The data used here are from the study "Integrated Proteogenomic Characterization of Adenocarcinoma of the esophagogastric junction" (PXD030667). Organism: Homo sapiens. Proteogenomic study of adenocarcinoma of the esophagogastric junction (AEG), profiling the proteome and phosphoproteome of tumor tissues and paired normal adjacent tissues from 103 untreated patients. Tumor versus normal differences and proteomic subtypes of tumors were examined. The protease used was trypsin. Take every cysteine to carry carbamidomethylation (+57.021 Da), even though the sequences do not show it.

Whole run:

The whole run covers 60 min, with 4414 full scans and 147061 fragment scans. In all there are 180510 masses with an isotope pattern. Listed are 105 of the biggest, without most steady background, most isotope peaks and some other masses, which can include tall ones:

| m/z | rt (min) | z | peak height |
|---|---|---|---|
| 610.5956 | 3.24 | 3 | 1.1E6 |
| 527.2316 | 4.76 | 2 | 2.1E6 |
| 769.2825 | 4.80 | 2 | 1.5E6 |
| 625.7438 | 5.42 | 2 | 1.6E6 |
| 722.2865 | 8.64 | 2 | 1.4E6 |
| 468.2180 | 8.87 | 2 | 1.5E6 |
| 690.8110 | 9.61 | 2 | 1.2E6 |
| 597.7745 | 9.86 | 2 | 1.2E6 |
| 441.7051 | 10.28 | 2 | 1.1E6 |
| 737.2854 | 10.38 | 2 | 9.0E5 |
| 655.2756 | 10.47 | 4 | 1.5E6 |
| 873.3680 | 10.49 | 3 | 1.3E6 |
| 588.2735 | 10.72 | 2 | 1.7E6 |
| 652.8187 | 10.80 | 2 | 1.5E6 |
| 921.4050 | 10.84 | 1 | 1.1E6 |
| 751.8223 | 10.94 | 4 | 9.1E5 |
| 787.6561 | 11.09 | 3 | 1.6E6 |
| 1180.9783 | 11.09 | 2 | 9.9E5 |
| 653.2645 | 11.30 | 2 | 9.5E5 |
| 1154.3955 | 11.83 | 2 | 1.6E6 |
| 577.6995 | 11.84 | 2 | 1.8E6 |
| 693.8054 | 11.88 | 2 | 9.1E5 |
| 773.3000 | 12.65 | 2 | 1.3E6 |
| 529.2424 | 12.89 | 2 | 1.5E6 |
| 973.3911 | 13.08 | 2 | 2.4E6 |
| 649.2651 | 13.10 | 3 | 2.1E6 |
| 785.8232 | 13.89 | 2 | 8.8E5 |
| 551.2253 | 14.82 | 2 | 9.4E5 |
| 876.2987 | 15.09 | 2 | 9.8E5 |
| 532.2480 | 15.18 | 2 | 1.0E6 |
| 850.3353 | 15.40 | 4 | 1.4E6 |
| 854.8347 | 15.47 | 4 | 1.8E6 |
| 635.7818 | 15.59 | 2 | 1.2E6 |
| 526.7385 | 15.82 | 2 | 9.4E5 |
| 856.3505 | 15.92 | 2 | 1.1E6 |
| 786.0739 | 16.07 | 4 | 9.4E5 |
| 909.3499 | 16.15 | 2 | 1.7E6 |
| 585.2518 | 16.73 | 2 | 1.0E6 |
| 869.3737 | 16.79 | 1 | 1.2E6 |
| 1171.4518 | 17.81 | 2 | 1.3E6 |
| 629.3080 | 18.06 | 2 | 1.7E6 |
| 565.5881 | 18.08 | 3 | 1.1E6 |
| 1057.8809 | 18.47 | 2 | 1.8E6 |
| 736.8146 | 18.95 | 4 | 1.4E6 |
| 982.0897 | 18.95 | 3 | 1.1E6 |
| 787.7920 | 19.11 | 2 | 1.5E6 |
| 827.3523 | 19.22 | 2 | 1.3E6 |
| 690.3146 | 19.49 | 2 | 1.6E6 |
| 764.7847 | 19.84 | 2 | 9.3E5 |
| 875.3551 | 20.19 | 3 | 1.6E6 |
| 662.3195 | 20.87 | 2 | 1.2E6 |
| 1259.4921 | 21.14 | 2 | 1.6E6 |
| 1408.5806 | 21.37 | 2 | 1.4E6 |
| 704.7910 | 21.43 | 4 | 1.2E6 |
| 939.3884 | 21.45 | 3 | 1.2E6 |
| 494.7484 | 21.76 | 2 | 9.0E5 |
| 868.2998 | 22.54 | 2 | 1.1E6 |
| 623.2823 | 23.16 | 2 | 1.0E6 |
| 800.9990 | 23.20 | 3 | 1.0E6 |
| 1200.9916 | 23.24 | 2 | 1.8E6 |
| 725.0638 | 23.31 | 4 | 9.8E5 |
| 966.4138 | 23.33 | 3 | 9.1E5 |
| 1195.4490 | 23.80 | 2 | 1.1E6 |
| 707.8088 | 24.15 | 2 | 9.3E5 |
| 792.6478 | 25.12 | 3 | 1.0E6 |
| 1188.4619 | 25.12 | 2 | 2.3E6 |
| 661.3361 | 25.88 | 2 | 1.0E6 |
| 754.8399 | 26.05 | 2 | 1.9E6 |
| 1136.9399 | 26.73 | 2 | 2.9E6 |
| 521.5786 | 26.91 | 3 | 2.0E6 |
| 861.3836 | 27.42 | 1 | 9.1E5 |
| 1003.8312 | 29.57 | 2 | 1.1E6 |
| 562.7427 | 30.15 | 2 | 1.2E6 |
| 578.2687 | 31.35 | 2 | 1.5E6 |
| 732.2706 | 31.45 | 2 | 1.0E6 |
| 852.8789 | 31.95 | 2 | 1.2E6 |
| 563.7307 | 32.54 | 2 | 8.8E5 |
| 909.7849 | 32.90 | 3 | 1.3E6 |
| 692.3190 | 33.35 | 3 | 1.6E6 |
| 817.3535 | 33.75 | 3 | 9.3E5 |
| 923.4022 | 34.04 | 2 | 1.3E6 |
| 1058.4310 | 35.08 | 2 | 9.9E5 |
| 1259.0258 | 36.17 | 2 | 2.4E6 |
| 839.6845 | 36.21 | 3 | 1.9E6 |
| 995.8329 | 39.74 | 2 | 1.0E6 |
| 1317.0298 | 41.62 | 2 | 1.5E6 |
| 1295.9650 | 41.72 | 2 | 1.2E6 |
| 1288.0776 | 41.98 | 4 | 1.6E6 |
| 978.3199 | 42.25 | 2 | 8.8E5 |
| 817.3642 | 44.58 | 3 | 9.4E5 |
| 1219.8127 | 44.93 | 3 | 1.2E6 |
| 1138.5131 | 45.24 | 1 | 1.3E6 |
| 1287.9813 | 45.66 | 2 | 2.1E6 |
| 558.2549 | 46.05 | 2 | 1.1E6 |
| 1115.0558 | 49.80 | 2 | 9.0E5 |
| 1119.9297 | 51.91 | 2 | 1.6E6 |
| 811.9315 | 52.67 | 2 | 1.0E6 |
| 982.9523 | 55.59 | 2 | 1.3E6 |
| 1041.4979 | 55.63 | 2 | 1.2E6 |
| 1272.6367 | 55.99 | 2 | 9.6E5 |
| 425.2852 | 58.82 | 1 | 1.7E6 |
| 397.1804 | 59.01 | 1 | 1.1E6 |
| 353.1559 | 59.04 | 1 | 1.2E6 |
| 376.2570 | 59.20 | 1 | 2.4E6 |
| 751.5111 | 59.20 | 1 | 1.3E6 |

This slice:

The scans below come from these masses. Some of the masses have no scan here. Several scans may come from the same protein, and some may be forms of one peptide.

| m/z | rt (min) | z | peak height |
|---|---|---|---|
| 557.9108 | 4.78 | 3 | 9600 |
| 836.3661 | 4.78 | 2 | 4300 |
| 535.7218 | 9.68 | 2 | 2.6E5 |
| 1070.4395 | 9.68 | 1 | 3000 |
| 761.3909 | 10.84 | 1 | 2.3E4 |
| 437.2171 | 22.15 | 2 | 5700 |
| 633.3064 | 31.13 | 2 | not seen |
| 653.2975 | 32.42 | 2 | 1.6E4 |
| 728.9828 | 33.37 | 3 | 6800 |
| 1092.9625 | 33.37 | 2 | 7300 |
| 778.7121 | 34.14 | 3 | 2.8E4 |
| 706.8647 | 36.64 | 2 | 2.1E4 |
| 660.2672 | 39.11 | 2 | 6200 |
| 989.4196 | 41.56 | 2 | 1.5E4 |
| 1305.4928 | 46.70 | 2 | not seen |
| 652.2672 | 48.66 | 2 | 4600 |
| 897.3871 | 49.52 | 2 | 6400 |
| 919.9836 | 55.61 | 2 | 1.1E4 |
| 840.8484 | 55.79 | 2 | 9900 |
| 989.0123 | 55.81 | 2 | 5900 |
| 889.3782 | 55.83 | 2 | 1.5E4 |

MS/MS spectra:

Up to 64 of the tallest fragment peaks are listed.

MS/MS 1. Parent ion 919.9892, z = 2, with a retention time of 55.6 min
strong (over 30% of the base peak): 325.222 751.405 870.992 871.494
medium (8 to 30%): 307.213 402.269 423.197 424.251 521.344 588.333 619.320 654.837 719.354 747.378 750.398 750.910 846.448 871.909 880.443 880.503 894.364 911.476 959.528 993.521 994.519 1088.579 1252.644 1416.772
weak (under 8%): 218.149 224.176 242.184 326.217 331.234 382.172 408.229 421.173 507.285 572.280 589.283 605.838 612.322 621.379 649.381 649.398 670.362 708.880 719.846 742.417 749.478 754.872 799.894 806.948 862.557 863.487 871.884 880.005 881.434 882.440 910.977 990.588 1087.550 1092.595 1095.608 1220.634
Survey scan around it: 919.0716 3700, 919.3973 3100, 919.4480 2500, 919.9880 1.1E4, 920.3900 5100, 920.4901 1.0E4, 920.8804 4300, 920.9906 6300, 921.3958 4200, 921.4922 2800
Top candidate: KLT(ph)PVQVLEYGEAIAK
P(correct): 0.99
Competing matches: none close
Source protein: Sorbin and SH3 domain-containing protein 1 (SORBS1, Q9BX66)
Ions assigned:
218.15	y2
331.23	y3
402.27	y4
588.33	y6
751.41	y7
880.44	y8
993.52	y9
1092.60	y10
1220.63	y11
1416.77	y13
708.88	y13++
242.18	b2
423.20	b3
619.32	b5
747.38	b6
846.45	b7
959.53	b8
1088.58	b9
654.84	b11++
719.35	b12++
754.87	b13++
750.40	y14-H3PO4++
806.95	y15-H3PO4++
224.18	b2-H2O
325.22	b3-H3PO4
521.34	b5-H3PO4
649.40	b6-H3PO4
990.59	b9-H3PO4
605.84	b11-H3PO4++
670.36	b12-H3PO4++
870.99	parent-H3PO4++
910.98	parent-H2O++
911.48	parent-NH3++
421.17	int(YGEA)
871.49	parent-H3PO4++ 13C
994.52	y9 13C

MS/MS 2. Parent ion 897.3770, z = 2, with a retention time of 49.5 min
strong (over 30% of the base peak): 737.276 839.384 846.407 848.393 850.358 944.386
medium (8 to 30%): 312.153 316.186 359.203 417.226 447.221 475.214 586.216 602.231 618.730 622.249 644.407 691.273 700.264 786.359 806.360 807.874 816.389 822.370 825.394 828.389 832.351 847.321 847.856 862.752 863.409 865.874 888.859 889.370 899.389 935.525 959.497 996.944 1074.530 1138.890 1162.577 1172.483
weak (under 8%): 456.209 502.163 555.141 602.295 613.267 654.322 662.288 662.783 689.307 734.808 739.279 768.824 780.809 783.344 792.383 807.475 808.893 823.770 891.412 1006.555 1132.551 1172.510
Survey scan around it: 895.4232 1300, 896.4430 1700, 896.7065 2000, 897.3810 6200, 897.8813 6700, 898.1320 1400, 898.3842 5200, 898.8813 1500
Top candidate: PVDYM(ox)DLPFSSS(ph)PSR
P(correct): 0.80
Competing matches: PVDYM(ox)DLPFSS(ph)SPSR 0.05; PVDYM(ox)DLPFS(ph)SSPSR 0.05
Source protein: Sorbin and SH3 domain-containing protein 1 (SORBS1, Q9BX66)
Ions assigned, assuming the first:
359.20	y3
700.26	y6
847.32	y7
944.39	y8
1172.51	y10
312.15	b3
475.21	b4
622.25	b5
737.28	b6
850.36	b7
602.30	y6-H3PO4
846.41	y8-H3PO4
959.50	y9-H3PO4
1074.53	y10-H3PO4
786.36	b7-CH4SO
832.35	b7-H2O
447.22	a4
822.37	a7
848.39	parent-H3PO4++
888.86	parent-NH3++

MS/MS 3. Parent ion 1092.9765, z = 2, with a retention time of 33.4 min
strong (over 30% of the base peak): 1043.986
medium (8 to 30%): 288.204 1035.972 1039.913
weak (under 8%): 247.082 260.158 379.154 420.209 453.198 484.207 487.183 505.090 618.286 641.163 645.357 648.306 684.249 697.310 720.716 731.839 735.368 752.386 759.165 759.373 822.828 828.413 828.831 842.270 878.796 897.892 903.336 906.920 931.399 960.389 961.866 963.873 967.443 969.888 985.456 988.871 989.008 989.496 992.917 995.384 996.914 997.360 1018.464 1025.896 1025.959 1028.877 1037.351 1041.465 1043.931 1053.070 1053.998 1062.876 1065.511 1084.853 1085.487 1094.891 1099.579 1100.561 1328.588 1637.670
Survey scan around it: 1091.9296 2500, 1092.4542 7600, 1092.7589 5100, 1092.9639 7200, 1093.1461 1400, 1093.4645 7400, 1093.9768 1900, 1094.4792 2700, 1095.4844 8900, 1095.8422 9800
Top candidate: NYS(ph)REQHGVAASCLEDLR
P(correct): 0.25
Competing matches: NYSREQHGVAAS(ph)CLEDLR 0.20; NY(ph)SREQHGVAASCLEDLR 0.10
Source protein: DNA fragmentation factor subunit alpha (DFFA, O00273), if the peptide is right
Ions assigned, assuming the first:
288.20	y2
645.36	y5
1035.97	y17++
995.38	b7
996.91	b17-H2O++
1043.99	parent-H3PO4++

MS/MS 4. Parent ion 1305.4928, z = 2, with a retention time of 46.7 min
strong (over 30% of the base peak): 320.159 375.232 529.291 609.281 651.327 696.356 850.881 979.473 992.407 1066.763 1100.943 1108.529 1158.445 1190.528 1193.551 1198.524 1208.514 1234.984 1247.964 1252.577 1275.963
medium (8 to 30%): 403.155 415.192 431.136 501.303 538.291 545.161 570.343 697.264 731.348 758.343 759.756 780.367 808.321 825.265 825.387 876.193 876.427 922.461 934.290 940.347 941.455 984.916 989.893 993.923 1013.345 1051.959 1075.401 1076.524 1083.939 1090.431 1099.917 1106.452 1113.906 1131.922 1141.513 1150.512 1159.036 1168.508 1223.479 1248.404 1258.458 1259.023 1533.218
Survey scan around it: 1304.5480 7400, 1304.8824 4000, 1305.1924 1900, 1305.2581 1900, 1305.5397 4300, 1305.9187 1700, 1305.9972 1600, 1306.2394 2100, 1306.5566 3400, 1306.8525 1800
Top candidate: TITNVS(ph)DEVS(ph)S(ph)EEGPETGYSLR
P(correct): 0.55
Competing matches: T(ph)ITNVSDEVS(ph)S(ph)EEGPETGYSLR 0.10; TIT(ph)NVSDEVS(ph)S(ph)EEGPETGYSLR 0.05
Source protein: Protein PHTF2 (PHTF2, Q8N3S3), if the peptide is right
Ions assigned, assuming the first:
375.23	y3
538.29	y4
696.36	y6
825.39	y7
922.46	y8
979.47	y9
1108.53	y10
529.29	b5
940.35	b8
941.46	b9-H3PO4

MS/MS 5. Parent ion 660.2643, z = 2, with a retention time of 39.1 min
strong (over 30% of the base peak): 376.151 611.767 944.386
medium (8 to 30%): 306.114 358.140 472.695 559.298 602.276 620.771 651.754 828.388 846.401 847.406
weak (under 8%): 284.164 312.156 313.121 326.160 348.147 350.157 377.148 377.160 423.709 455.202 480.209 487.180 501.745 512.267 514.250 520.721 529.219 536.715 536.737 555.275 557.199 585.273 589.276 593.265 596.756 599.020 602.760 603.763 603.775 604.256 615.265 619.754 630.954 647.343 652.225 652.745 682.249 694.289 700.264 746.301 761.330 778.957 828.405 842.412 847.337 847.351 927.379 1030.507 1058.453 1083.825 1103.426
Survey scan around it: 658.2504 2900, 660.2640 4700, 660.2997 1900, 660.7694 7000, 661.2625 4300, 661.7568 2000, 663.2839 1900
Top candidate: M(ox)DLPFSSS(ph)PSR
P(correct): 0.25
Competing matches: M(ox)DLPFSSSPS(ph)R 0.05
Source protein: Sorbin and SH3 domain-containing protein 1 (SORBS1, Q9BX66), if the peptide is right
Ions assigned, assuming the first:
700.26	y6
847.34	y7
944.39	y8
472.70	y8++
376.15	b3
682.25	y6-H2O
846.40	y8-H3PO4
423.71	y8-H3PO4++
520.72	y9-NH3++
312.16	b3-CH4SO
358.14	b3-H2O
455.20	b4-H2O
651.75	parent-NH3++
847.41	y8-H3PO4 13C

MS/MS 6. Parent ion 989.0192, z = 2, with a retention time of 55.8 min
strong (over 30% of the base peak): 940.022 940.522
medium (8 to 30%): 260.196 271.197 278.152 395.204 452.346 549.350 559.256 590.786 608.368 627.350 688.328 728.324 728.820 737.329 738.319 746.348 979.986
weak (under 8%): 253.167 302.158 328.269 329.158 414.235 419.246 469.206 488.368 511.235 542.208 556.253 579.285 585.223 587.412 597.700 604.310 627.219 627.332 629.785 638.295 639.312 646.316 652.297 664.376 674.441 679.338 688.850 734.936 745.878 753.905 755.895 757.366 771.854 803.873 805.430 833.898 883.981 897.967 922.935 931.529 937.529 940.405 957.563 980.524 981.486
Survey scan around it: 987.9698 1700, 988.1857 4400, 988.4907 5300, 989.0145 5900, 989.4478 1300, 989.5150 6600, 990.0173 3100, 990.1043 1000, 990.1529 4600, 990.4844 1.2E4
Top candidate: IRPLS(ph)DGNSPWSTILIK
P(correct): 0.60
Competing matches: IRPLSDGNS(ph)PWSTILIK 0.35
Source protein: Mitogen-activated protein kinase kinase kinase 21 (MAP3K21, Q5TCX8)
Ions assigned, assuming the first:
260.20	y2
587.41	y5
674.44	y6
957.56	y8
559.26	b10++
652.30	b11++
746.35	b13++
805.43	y15-H3PO4++
253.17	b2-NH3
549.35	b5-H3PO4
664.38	b6-H3PO4
737.33	b13-H2O++
940.02	parent-H3PO4++
940.52	parent-H3PO4++ 13C

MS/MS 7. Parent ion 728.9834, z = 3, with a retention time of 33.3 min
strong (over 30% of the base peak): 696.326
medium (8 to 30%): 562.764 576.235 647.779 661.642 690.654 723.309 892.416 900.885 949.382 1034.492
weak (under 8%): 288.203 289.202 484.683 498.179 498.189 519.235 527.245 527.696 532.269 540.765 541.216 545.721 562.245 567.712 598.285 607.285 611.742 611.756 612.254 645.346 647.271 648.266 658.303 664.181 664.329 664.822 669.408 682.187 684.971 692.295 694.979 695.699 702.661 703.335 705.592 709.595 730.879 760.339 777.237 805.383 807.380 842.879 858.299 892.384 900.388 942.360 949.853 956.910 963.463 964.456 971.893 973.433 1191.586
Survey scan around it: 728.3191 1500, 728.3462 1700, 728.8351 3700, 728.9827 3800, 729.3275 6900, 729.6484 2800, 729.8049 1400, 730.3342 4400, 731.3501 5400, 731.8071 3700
Top candidate: NYS(ph)REQHGVAASCLEDLR
P(correct): 0.99
Competing matches: none close
Source protein: DNA fragmentation factor subunit alpha (DFFA, O00273)
Ions assigned:
288.20	y2
532.27	y4
645.35	y5
805.38	y6
892.42	y7
963.46	y8
1034.49	y9
664.33	y12++
858.30	b6
498.19	b7++
576.24	b9++
611.76	b10++
647.27	b11++
949.38	b16++
760.34	b6-H3PO4
527.25	b9-H3PO4++
567.71	b9-NH3++
562.76	b10-H3PO4++
598.29	b11-H3PO4++
842.88	b15-H3PO4++
900.39	b16-H3PO4++
696.33	parent-H3PO4+++
723.31	parent-NH3+++
612.25	b10++ 13C
900.89	b16-H3PO4++ 13C

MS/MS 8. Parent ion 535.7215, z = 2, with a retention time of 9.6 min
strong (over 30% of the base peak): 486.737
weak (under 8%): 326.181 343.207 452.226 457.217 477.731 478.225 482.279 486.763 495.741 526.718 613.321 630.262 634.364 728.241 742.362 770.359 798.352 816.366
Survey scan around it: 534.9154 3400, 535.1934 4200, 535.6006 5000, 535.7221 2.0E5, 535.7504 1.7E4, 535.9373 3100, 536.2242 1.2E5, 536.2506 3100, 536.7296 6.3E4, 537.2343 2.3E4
Top candidate: S(ph)GSEMRPAR
P(correct): 0.85
Competing matches: none close
Source protein: Sorbin and SH3 domain-containing protein 1 (SORBS1, Q9BX66)
Ions assigned:
343.21	y3
452.23	y8++
728.24	b6
326.18	y3-NH3
482.28	y4-NH3
613.32	y5-NH3
742.36	y6-NH3
630.26	b6-H3PO4
798.35	b8-H3PO4
486.74	parent-H3PO4++
526.72	parent-H2O++

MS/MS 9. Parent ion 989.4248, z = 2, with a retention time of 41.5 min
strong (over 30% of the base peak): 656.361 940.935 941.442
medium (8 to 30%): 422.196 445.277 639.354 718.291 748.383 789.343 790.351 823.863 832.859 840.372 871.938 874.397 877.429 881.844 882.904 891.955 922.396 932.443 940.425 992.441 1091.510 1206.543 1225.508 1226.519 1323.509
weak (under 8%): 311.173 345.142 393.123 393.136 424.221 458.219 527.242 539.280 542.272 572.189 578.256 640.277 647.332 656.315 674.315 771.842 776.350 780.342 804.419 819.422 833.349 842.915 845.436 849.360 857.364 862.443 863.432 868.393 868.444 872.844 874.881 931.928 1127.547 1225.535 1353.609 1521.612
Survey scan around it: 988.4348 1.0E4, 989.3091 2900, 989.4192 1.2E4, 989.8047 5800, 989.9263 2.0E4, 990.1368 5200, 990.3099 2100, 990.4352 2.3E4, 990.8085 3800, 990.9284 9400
Top candidate: ISQES(ph)FDVDETDSGAGLK
P(correct): 0.95
Competing matches: none close
Source protein: DNA fragmentation factor subunit alpha (DFFA, O00273)
Ions assigned:
445.28	y5
647.33	y7
748.38	y8
877.43	y9
992.44	y10
1091.51	y11
1206.54	y12
1353.61	y13
458.22	b4
776.35	y15-H3PO4++
840.37	y16-H3PO4++
311.17	b3-H2O
527.24	b5-H3PO4
674.32	b6-H3PO4
789.34	b7-H3PO4
940.43	parent-H3PO4++

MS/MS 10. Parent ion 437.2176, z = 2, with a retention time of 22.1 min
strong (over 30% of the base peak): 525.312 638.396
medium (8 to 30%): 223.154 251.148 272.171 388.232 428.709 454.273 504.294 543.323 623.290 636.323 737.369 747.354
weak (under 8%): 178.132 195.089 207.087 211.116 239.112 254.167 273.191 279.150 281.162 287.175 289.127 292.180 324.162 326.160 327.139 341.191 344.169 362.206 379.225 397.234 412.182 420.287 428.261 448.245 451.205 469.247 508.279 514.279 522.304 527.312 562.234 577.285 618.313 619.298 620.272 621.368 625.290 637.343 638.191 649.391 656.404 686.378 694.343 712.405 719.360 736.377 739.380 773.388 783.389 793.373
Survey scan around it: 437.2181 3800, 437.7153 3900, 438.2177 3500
Top candidate: HLALS(ph)PR
P(correct): 0.65
Competing matches: HIALS(ph)PR 0.25
Source protein: Sorbin and SH3 domain-containing protein 1 (SORBS1, Q9BX66) (or a close relative)
Ions assigned, assuming the first:
272.17	y2
623.29	y5
736.38	y6
251.15	b2
341.19	y3-H3PO4
454.27	y4-H3PO4
525.31	y5-H3PO4
638.40	y6-H3PO4
719.36	y6-NH3
504.29	b5-H3PO4
223.15	a2
388.23	parent-H3PO4++
428.71	parent-NH3++

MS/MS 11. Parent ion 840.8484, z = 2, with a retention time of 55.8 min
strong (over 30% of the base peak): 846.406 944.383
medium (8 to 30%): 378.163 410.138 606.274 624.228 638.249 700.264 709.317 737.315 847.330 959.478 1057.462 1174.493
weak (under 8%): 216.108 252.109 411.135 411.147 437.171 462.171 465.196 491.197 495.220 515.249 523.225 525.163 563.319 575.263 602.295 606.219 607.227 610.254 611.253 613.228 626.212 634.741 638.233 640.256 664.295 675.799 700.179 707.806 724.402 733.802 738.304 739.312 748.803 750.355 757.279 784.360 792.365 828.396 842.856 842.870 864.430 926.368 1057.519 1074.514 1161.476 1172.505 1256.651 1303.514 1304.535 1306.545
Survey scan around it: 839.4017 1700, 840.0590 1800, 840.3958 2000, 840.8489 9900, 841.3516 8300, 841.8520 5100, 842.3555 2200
Top candidate: VDYMDLPFSSS(ph)PSR
P(correct): 0.55
Competing matches: VDYMDLPFSSSPS(ph)R 0.30; VDYMDLPFSS(ph)SPSR 0.15
Source protein: Sorbin and SH3 domain-containing protein 1 (SORBS1, Q9BX66)
Ions assigned, assuming the first:
613.23	y5
700.26	y6
847.33	y7
944.38	y8
1057.46	y9
1172.51	y10
1303.51	y11
733.80	y12++
378.16	b3
624.23	b5
737.32	b6
515.25	y5-H3PO4
602.30	y6-H3PO4
846.41	y8-H3PO4
926.37	y8-H2O
959.48	y9-H3PO4
1074.51	y10-H3PO4
491.20	b4-H2O
606.22	b5-H2O
709.32	a6
410.14	int(DYM)
525.16	int(DYMD)

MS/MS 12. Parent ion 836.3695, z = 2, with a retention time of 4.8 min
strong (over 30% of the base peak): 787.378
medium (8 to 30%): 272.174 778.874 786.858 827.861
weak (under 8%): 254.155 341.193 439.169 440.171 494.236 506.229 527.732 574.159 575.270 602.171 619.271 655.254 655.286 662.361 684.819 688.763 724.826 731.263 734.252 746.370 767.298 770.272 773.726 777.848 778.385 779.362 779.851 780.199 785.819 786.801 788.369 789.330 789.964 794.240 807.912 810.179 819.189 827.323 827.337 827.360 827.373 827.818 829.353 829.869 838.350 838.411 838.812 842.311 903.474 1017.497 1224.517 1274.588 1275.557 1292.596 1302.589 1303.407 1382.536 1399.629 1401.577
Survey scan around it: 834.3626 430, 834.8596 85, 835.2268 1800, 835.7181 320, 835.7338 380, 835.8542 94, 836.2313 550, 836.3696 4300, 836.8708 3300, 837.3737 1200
Top candidate: RPSSSASTKDSES(ph)PR
P(correct): 0.85
Competing matches: none close
Source protein: Sorbin and SH3 domain-containing protein 1 (SORBS1, Q9BX66)
Ions assigned:
272.17	y2
439.17	y3
770.27	y6
341.19	b3
1017.50	b10
1302.59	b13-H3PO4
787.38	parent-H3PO4++
827.36	parent-H2O++
827.86	parent-NH3++

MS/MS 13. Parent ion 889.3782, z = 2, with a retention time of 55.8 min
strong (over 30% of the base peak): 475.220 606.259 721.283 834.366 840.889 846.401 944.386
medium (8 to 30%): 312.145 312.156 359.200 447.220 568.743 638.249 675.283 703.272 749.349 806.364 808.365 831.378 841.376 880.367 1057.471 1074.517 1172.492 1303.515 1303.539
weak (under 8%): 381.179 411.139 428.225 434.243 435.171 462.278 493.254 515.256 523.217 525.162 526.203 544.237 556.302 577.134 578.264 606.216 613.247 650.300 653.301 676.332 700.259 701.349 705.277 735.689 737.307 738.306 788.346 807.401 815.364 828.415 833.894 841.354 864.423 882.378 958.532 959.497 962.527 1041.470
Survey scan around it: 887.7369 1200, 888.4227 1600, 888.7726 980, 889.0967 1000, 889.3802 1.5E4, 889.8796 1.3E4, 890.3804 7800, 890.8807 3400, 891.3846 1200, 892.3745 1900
Top candidate: PVDYMDLPFSSS(ph)PSR
P(correct): 0.90
Competing matches: none close
Source protein: Sorbin and SH3 domain-containing protein 1 (SORBS1, Q9BX66)
Ions assigned:
359.20	y3
526.20	y4
700.26	y6
944.39	y8
1057.47	y9
1172.49	y10
1303.54	y11
312.16	b3
475.22	b4
606.26	b5
721.28	b6
834.37	b7
428.23	y4-H3PO4
515.26	y5-H3PO4
749.35	y7-H3PO4
846.40	y8-H3PO4
959.50	y9-H3PO4
1074.52	y10-H3PO4
703.27	b6-H2O
447.22	a4
578.26	a5
880.37	parent-H2O++
525.16	int(DYMD)

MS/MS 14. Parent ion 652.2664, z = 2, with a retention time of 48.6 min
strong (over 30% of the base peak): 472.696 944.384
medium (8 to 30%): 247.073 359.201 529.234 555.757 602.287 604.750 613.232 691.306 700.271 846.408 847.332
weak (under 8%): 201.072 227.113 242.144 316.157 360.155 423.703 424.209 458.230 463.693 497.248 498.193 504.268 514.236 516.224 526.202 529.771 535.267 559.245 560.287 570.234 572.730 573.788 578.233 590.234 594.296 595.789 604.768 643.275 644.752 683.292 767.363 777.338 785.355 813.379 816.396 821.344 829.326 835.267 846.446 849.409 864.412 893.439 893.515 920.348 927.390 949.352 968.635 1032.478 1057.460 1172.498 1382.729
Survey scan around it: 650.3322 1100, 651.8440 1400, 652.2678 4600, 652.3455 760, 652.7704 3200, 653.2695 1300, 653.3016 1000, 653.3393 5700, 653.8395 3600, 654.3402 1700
Relative to scan 13, this peptide measures about 474.22 Da lighter. Shared peaks include scan 13's y3, y4, y6, y8, y9 and y10.
Top candidate: MDLPFSSS(ph)PSR
P(correct): 0.95
Competing matches: none close
Source protein: Sorbin and SH3 domain-containing protein 1 (SORBS1, Q9BX66)
Ions assigned:
359.20	y3
526.20	y4
613.23	y5
700.27	y6
847.33	y7
944.38	y8
472.70	y8++
1057.46	y9
529.23	y9++
1172.50	y10
247.07	b2
360.16	b3
691.31	b6
602.29	y6-H3PO4
829.33	y7-H2O
846.41	y8-H3PO4
423.70	y8-H3PO4++
463.69	y8-H2O++
578.23	y10-NH3++
643.28	parent-H2O++

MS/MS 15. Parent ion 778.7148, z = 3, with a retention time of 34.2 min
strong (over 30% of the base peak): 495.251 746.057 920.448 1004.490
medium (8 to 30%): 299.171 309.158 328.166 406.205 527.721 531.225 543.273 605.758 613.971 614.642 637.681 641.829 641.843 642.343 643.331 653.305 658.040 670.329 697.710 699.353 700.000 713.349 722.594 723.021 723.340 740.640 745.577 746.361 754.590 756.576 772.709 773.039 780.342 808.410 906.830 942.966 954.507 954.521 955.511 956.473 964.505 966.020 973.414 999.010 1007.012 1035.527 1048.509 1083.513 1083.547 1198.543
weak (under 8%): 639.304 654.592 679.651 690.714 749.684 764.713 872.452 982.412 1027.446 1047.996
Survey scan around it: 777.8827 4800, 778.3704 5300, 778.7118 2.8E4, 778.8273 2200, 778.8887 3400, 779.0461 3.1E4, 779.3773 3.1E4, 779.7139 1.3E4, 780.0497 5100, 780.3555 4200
Top candidate: PAASPAPPPSRPSS(ph)PVHVAFER
P(correct): 0.65
Competing matches: PAASPAPPPSRPS(ph)SPVHVAFER 0.15; PAASPAPPPS(ph)RPSSPVHVAFER 0.10
Source protein: Mitogen-activated protein kinase kinase kinase 21 (MAP3K21, Q5TCX8)
Ions assigned, assuming the first:
954.52	y8
653.31	y11++
920.45	y16++
1004.49	y18++
1048.00	y19++
1083.51	y20++
746.36	y21+++
495.25	b6
955.51	y18-H3PO4++
999.01	y19-H3PO4++
309.16	b4-H2O
406.21	b5-H2O
641.83	b14-H3PO4++
808.41	b17-H3PO4++
746.06	parent-H3PO4+++
772.71	parent-H2O+++
773.04	parent-NH3+++

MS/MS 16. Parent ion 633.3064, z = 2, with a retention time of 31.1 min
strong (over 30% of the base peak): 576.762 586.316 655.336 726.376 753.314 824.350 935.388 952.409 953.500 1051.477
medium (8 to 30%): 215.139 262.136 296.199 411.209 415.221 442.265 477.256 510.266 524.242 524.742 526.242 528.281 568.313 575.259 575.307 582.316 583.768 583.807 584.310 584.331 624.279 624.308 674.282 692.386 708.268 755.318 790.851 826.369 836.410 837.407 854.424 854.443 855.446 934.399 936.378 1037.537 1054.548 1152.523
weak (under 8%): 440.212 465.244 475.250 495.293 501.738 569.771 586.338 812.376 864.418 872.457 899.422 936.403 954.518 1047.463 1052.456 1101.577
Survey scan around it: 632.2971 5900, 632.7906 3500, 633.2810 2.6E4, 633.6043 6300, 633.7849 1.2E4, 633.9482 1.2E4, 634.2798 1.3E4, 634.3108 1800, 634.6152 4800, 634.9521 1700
Top candidate: ITVQAS(ph)PNLDK
P(correct): 0.99
Competing matches: none close
Source protein: Mitogen-activated protein kinase kinase kinase 21 (MAP3K21, Q5TCX8)
Ions assigned:
262.14	y2
586.32	y5
753.31	y6
824.35	y7
952.41	y8
1051.48	y9
526.24	y9++
1152.52	y10
576.76	y10++
215.14	b2
442.27	b4
655.34	y6-H3PO4
726.38	y7-H3PO4
934.40	y8-H2O
935.39	y8-NH3
953.50	y9-H3PO4
477.26	y9-H3PO4++
1054.55	y10-H3PO4
296.20	b3-H2O
495.29	b5-H2O
582.32	b6-H3PO4
624.31	parent-H2O++
440.21	int(PNLD)

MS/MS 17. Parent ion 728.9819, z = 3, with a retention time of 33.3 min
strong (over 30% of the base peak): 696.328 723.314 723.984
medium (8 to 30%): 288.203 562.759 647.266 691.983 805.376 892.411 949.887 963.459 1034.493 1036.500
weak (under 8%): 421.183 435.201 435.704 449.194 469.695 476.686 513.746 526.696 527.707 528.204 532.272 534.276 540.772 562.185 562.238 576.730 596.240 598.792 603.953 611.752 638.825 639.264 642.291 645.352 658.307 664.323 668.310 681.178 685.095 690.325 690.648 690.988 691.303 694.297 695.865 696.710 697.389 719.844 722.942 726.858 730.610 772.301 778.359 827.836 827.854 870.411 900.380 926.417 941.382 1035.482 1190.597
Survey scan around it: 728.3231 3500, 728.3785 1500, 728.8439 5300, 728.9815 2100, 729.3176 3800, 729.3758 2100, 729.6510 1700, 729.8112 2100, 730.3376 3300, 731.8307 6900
The same precursor as scan 7 and at about the same time. Shared peaks include that scan's y2, y4, y5, y6, y7, y8, y9 and y12++.
Top candidate: NYS(ph)REQHGVAASCLEDLR
P(correct): 0.90
Competing matches: NY(ph)SREQHGVAASCLEDLR 0.10
Source protein: DNA fragmentation factor subunit alpha (DFFA, O00273)
Ions assigned, assuming the first:
288.20	y2
532.27	y4
645.35	y5
805.38	y6
892.41	y7
963.46	y8
1034.49	y9
1190.60	y11
664.32	y12++
526.70	b8++
611.75	b10++
647.27	b11++
719.84	y13-NH3++
449.19	b7-H3PO4++
562.76	b10-H3PO4++
778.36	b14-H3PO4++
900.38	b16-H3PO4++
696.33	parent-H3PO4+++
723.31	parent-NH3+++

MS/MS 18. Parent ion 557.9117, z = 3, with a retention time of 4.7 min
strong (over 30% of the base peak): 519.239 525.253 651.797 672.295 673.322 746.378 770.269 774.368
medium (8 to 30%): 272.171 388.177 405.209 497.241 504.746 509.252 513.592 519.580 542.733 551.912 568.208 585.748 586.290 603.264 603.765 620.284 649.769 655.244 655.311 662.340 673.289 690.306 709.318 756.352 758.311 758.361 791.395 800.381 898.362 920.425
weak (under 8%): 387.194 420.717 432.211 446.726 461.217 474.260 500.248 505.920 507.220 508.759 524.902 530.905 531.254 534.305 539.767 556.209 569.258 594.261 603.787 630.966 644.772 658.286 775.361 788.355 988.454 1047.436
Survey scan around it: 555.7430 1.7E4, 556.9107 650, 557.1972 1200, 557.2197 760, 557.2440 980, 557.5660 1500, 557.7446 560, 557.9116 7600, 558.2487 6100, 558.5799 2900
Top candidate: RPSSSASTKDSES(ph)PR
P(correct): 0.98
Competing matches: none close
Source protein: Sorbin and SH3 domain-containing protein 1 (SORBS1, Q9BX66)
Ions assigned:
272.17	y2
568.21	y4
655.24	y5
770.27	y6
898.36	y7
758.31	y14++
586.29	b6
673.32	b7
774.37	b8
509.25	b10++
672.30	y6-H3PO4
800.38	y7-H3PO4
988.45	y9-H3PO4
709.32	y14-H3PO4++
497.24	b5-H2O
569.26	b6-NH3
655.31	b7-H2O
756.35	b8-H2O
500.25	b10-H2O++
651.80	b13-H3PO4++
746.38	a8
525.25	parent-H3PO4+++
551.91	parent-H2O+++

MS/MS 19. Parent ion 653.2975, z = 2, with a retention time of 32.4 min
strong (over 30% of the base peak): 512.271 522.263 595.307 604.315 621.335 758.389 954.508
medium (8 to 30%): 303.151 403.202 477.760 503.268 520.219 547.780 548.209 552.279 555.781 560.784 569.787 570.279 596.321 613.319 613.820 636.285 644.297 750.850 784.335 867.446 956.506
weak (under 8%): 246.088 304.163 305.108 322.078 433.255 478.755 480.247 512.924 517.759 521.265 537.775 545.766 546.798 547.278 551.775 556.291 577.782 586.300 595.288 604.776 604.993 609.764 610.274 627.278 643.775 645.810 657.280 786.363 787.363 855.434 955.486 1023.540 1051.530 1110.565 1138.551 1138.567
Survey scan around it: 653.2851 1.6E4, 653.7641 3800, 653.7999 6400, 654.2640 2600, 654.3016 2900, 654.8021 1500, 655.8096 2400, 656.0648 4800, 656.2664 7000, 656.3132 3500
Top candidate: PSS(ph)PVHVAFER
P(correct): 0.95
Competing matches: none close
Source protein: Mitogen-activated protein kinase kinase kinase 21 (MAP3K21, Q5TCX8)
Ions assigned:
304.16	y2
522.26	y4
621.34	y5
758.39	y6
954.51	y8
477.76	y8++
604.78	y10++
548.21	b5
784.34	b7
1023.54	y9-H3PO4
512.27	y9-H3PO4++
1110.57	y10-H3PO4
555.78	y10-H3PO4++
604.32	parent-H3PO4++
644.30	parent-H2O++
433.26	int(PVHV)

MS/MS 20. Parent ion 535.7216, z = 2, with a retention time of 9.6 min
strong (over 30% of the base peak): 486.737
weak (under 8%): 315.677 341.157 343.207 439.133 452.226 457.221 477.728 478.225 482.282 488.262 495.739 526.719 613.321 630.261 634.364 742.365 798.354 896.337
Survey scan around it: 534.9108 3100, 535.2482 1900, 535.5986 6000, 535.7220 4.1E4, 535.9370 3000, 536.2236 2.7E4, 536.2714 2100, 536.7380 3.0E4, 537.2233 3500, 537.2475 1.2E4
Top candidate: S(ph)GSEMRPAR
P(correct): 0.95
Competing matches: none close
Source protein: Sorbin and SH3 domain-containing protein 1 (SORBS1, Q9BX66)
Ions assigned:
343.21	y3
315.68	y5++
452.23	y8++
896.34	b8
482.28	y4-NH3
613.32	y5-NH3
742.37	y6-NH3
630.26	b6-H3PO4
798.35	b8-H3PO4
486.74	parent-H3PO4++
526.72	parent-H2O++

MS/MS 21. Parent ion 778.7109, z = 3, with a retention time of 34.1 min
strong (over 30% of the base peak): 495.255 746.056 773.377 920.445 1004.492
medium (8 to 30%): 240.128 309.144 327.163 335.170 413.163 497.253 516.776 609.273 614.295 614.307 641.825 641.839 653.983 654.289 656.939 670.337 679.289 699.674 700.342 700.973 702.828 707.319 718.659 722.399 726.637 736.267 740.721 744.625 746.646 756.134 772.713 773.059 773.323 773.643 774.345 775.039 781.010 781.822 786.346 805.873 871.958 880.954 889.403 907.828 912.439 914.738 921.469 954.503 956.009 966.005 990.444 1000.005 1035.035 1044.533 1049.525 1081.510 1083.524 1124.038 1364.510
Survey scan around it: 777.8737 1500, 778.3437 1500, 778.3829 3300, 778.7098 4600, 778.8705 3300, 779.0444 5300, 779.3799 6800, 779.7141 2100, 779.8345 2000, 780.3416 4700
Top candidate: PAASPAPPPSRPSS(ph)PVHVAFER
P(correct): 0.35
Competing matches: PAASPAPPPS(ph)RPSSPVHVAFER 0.05
Source protein: Mitogen-activated protein kinase kinase kinase 21 (MAP3K21, Q5TCX8), if the peptide is right
Ions assigned, assuming the first:
954.50	y8
920.45	y16++
1004.49	y18++
1083.52	y20++
327.16	b4
495.26	b6
641.83	b14-H3PO4++
746.06	parent-H3PO4+++
772.71	parent-H2O+++

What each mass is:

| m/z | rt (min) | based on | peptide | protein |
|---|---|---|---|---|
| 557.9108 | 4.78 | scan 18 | RPSSSASTKDSES(ph)PR | SORBS1 |
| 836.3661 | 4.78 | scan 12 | RPSSSASTKDSES(ph)PR | SORBS1 |
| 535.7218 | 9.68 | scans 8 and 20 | S(ph)GSEMRPAR | SORBS1 |
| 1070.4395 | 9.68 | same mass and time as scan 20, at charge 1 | S(ph)GSEMRPAR | SORBS1 |
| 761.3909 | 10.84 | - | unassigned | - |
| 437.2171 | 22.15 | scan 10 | HLALS(ph)PR (I or L uncertain) | SORBS1 (or a close relative) |
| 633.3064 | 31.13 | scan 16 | ITVQAS(ph)PNLDK | MAP3K21 |
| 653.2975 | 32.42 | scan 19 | PSS(ph)PVHVAFER | MAP3K21 |
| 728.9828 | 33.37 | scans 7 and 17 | NYS(ph)REQHGVAASCLEDLR | DFFA |
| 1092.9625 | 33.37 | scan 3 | NYS(ph)REQHGVAASCLEDLR (only a guess) | DFFA, if the peptide is right |
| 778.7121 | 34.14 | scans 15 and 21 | PAASPAPPPSRPSS(ph)PVHVAFER (site uncertain) | MAP3K21 |
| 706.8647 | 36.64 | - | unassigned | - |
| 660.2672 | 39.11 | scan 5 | M(ox)DLPFSSS(ph)PSR (only a guess) | SORBS1, if the peptide is right |
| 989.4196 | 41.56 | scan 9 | ISQES(ph)FDVDETDSGAGLK | DFFA |
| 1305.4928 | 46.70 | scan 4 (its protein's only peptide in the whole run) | TITNVS(ph)DEVS(ph)S(ph)EEGPETGYSLR (uncertain) | PHTF2, if the peptide is right (rests on one peptide) |
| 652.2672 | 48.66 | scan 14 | MDLPFSSS(ph)PSR | SORBS1 |
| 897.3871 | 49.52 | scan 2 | PVDYM(ox)DLPFSSS(ph)PSR (site uncertain) | SORBS1 |
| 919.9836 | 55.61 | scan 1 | KLT(ph)PVQVLEYGEAIAK | SORBS1 |
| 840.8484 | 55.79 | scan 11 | VDYMDLPFSSS(ph)PSR (site uncertain) | SORBS1 |
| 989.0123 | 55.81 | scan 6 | IRPLS(ph)DGNSPWSTILIK (site uncertain) | MAP3K21 |
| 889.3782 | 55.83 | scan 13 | PVDYMDLPFSSS(ph)PSR | SORBS1 |

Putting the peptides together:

- Scans 1, 2, 8, 10, 11, 12, 13, 14, 18 and 20: 7 peptides of Sorbin and SH3 domain-containing protein 1 (SORBS1, Q9BX66). These scans cover residues 701-715, 791-799, 860-875, 934-948 and 1020-1026 of its 1292 residues. 1 of the peptides could also come from a close relative. Scan 5 may belong here too.
- Scans 6, 15, 16 and 19: 4 peptides of Mitogen-activated protein kinase kinase kinase 21 (MAP3K21, Q5TCX8). These scans cover residues 102-123, 523-533 and 610-626 of its 1036 residues. Scan 21 may belong here too.
- Scans 7, 9 and 17: 2 peptides of DNA fragmentation factor subunit alpha (DFFA, O00273). These scans cover residues 26-43 and 106-123 of its 331 residues. Scan 3 may belong here too.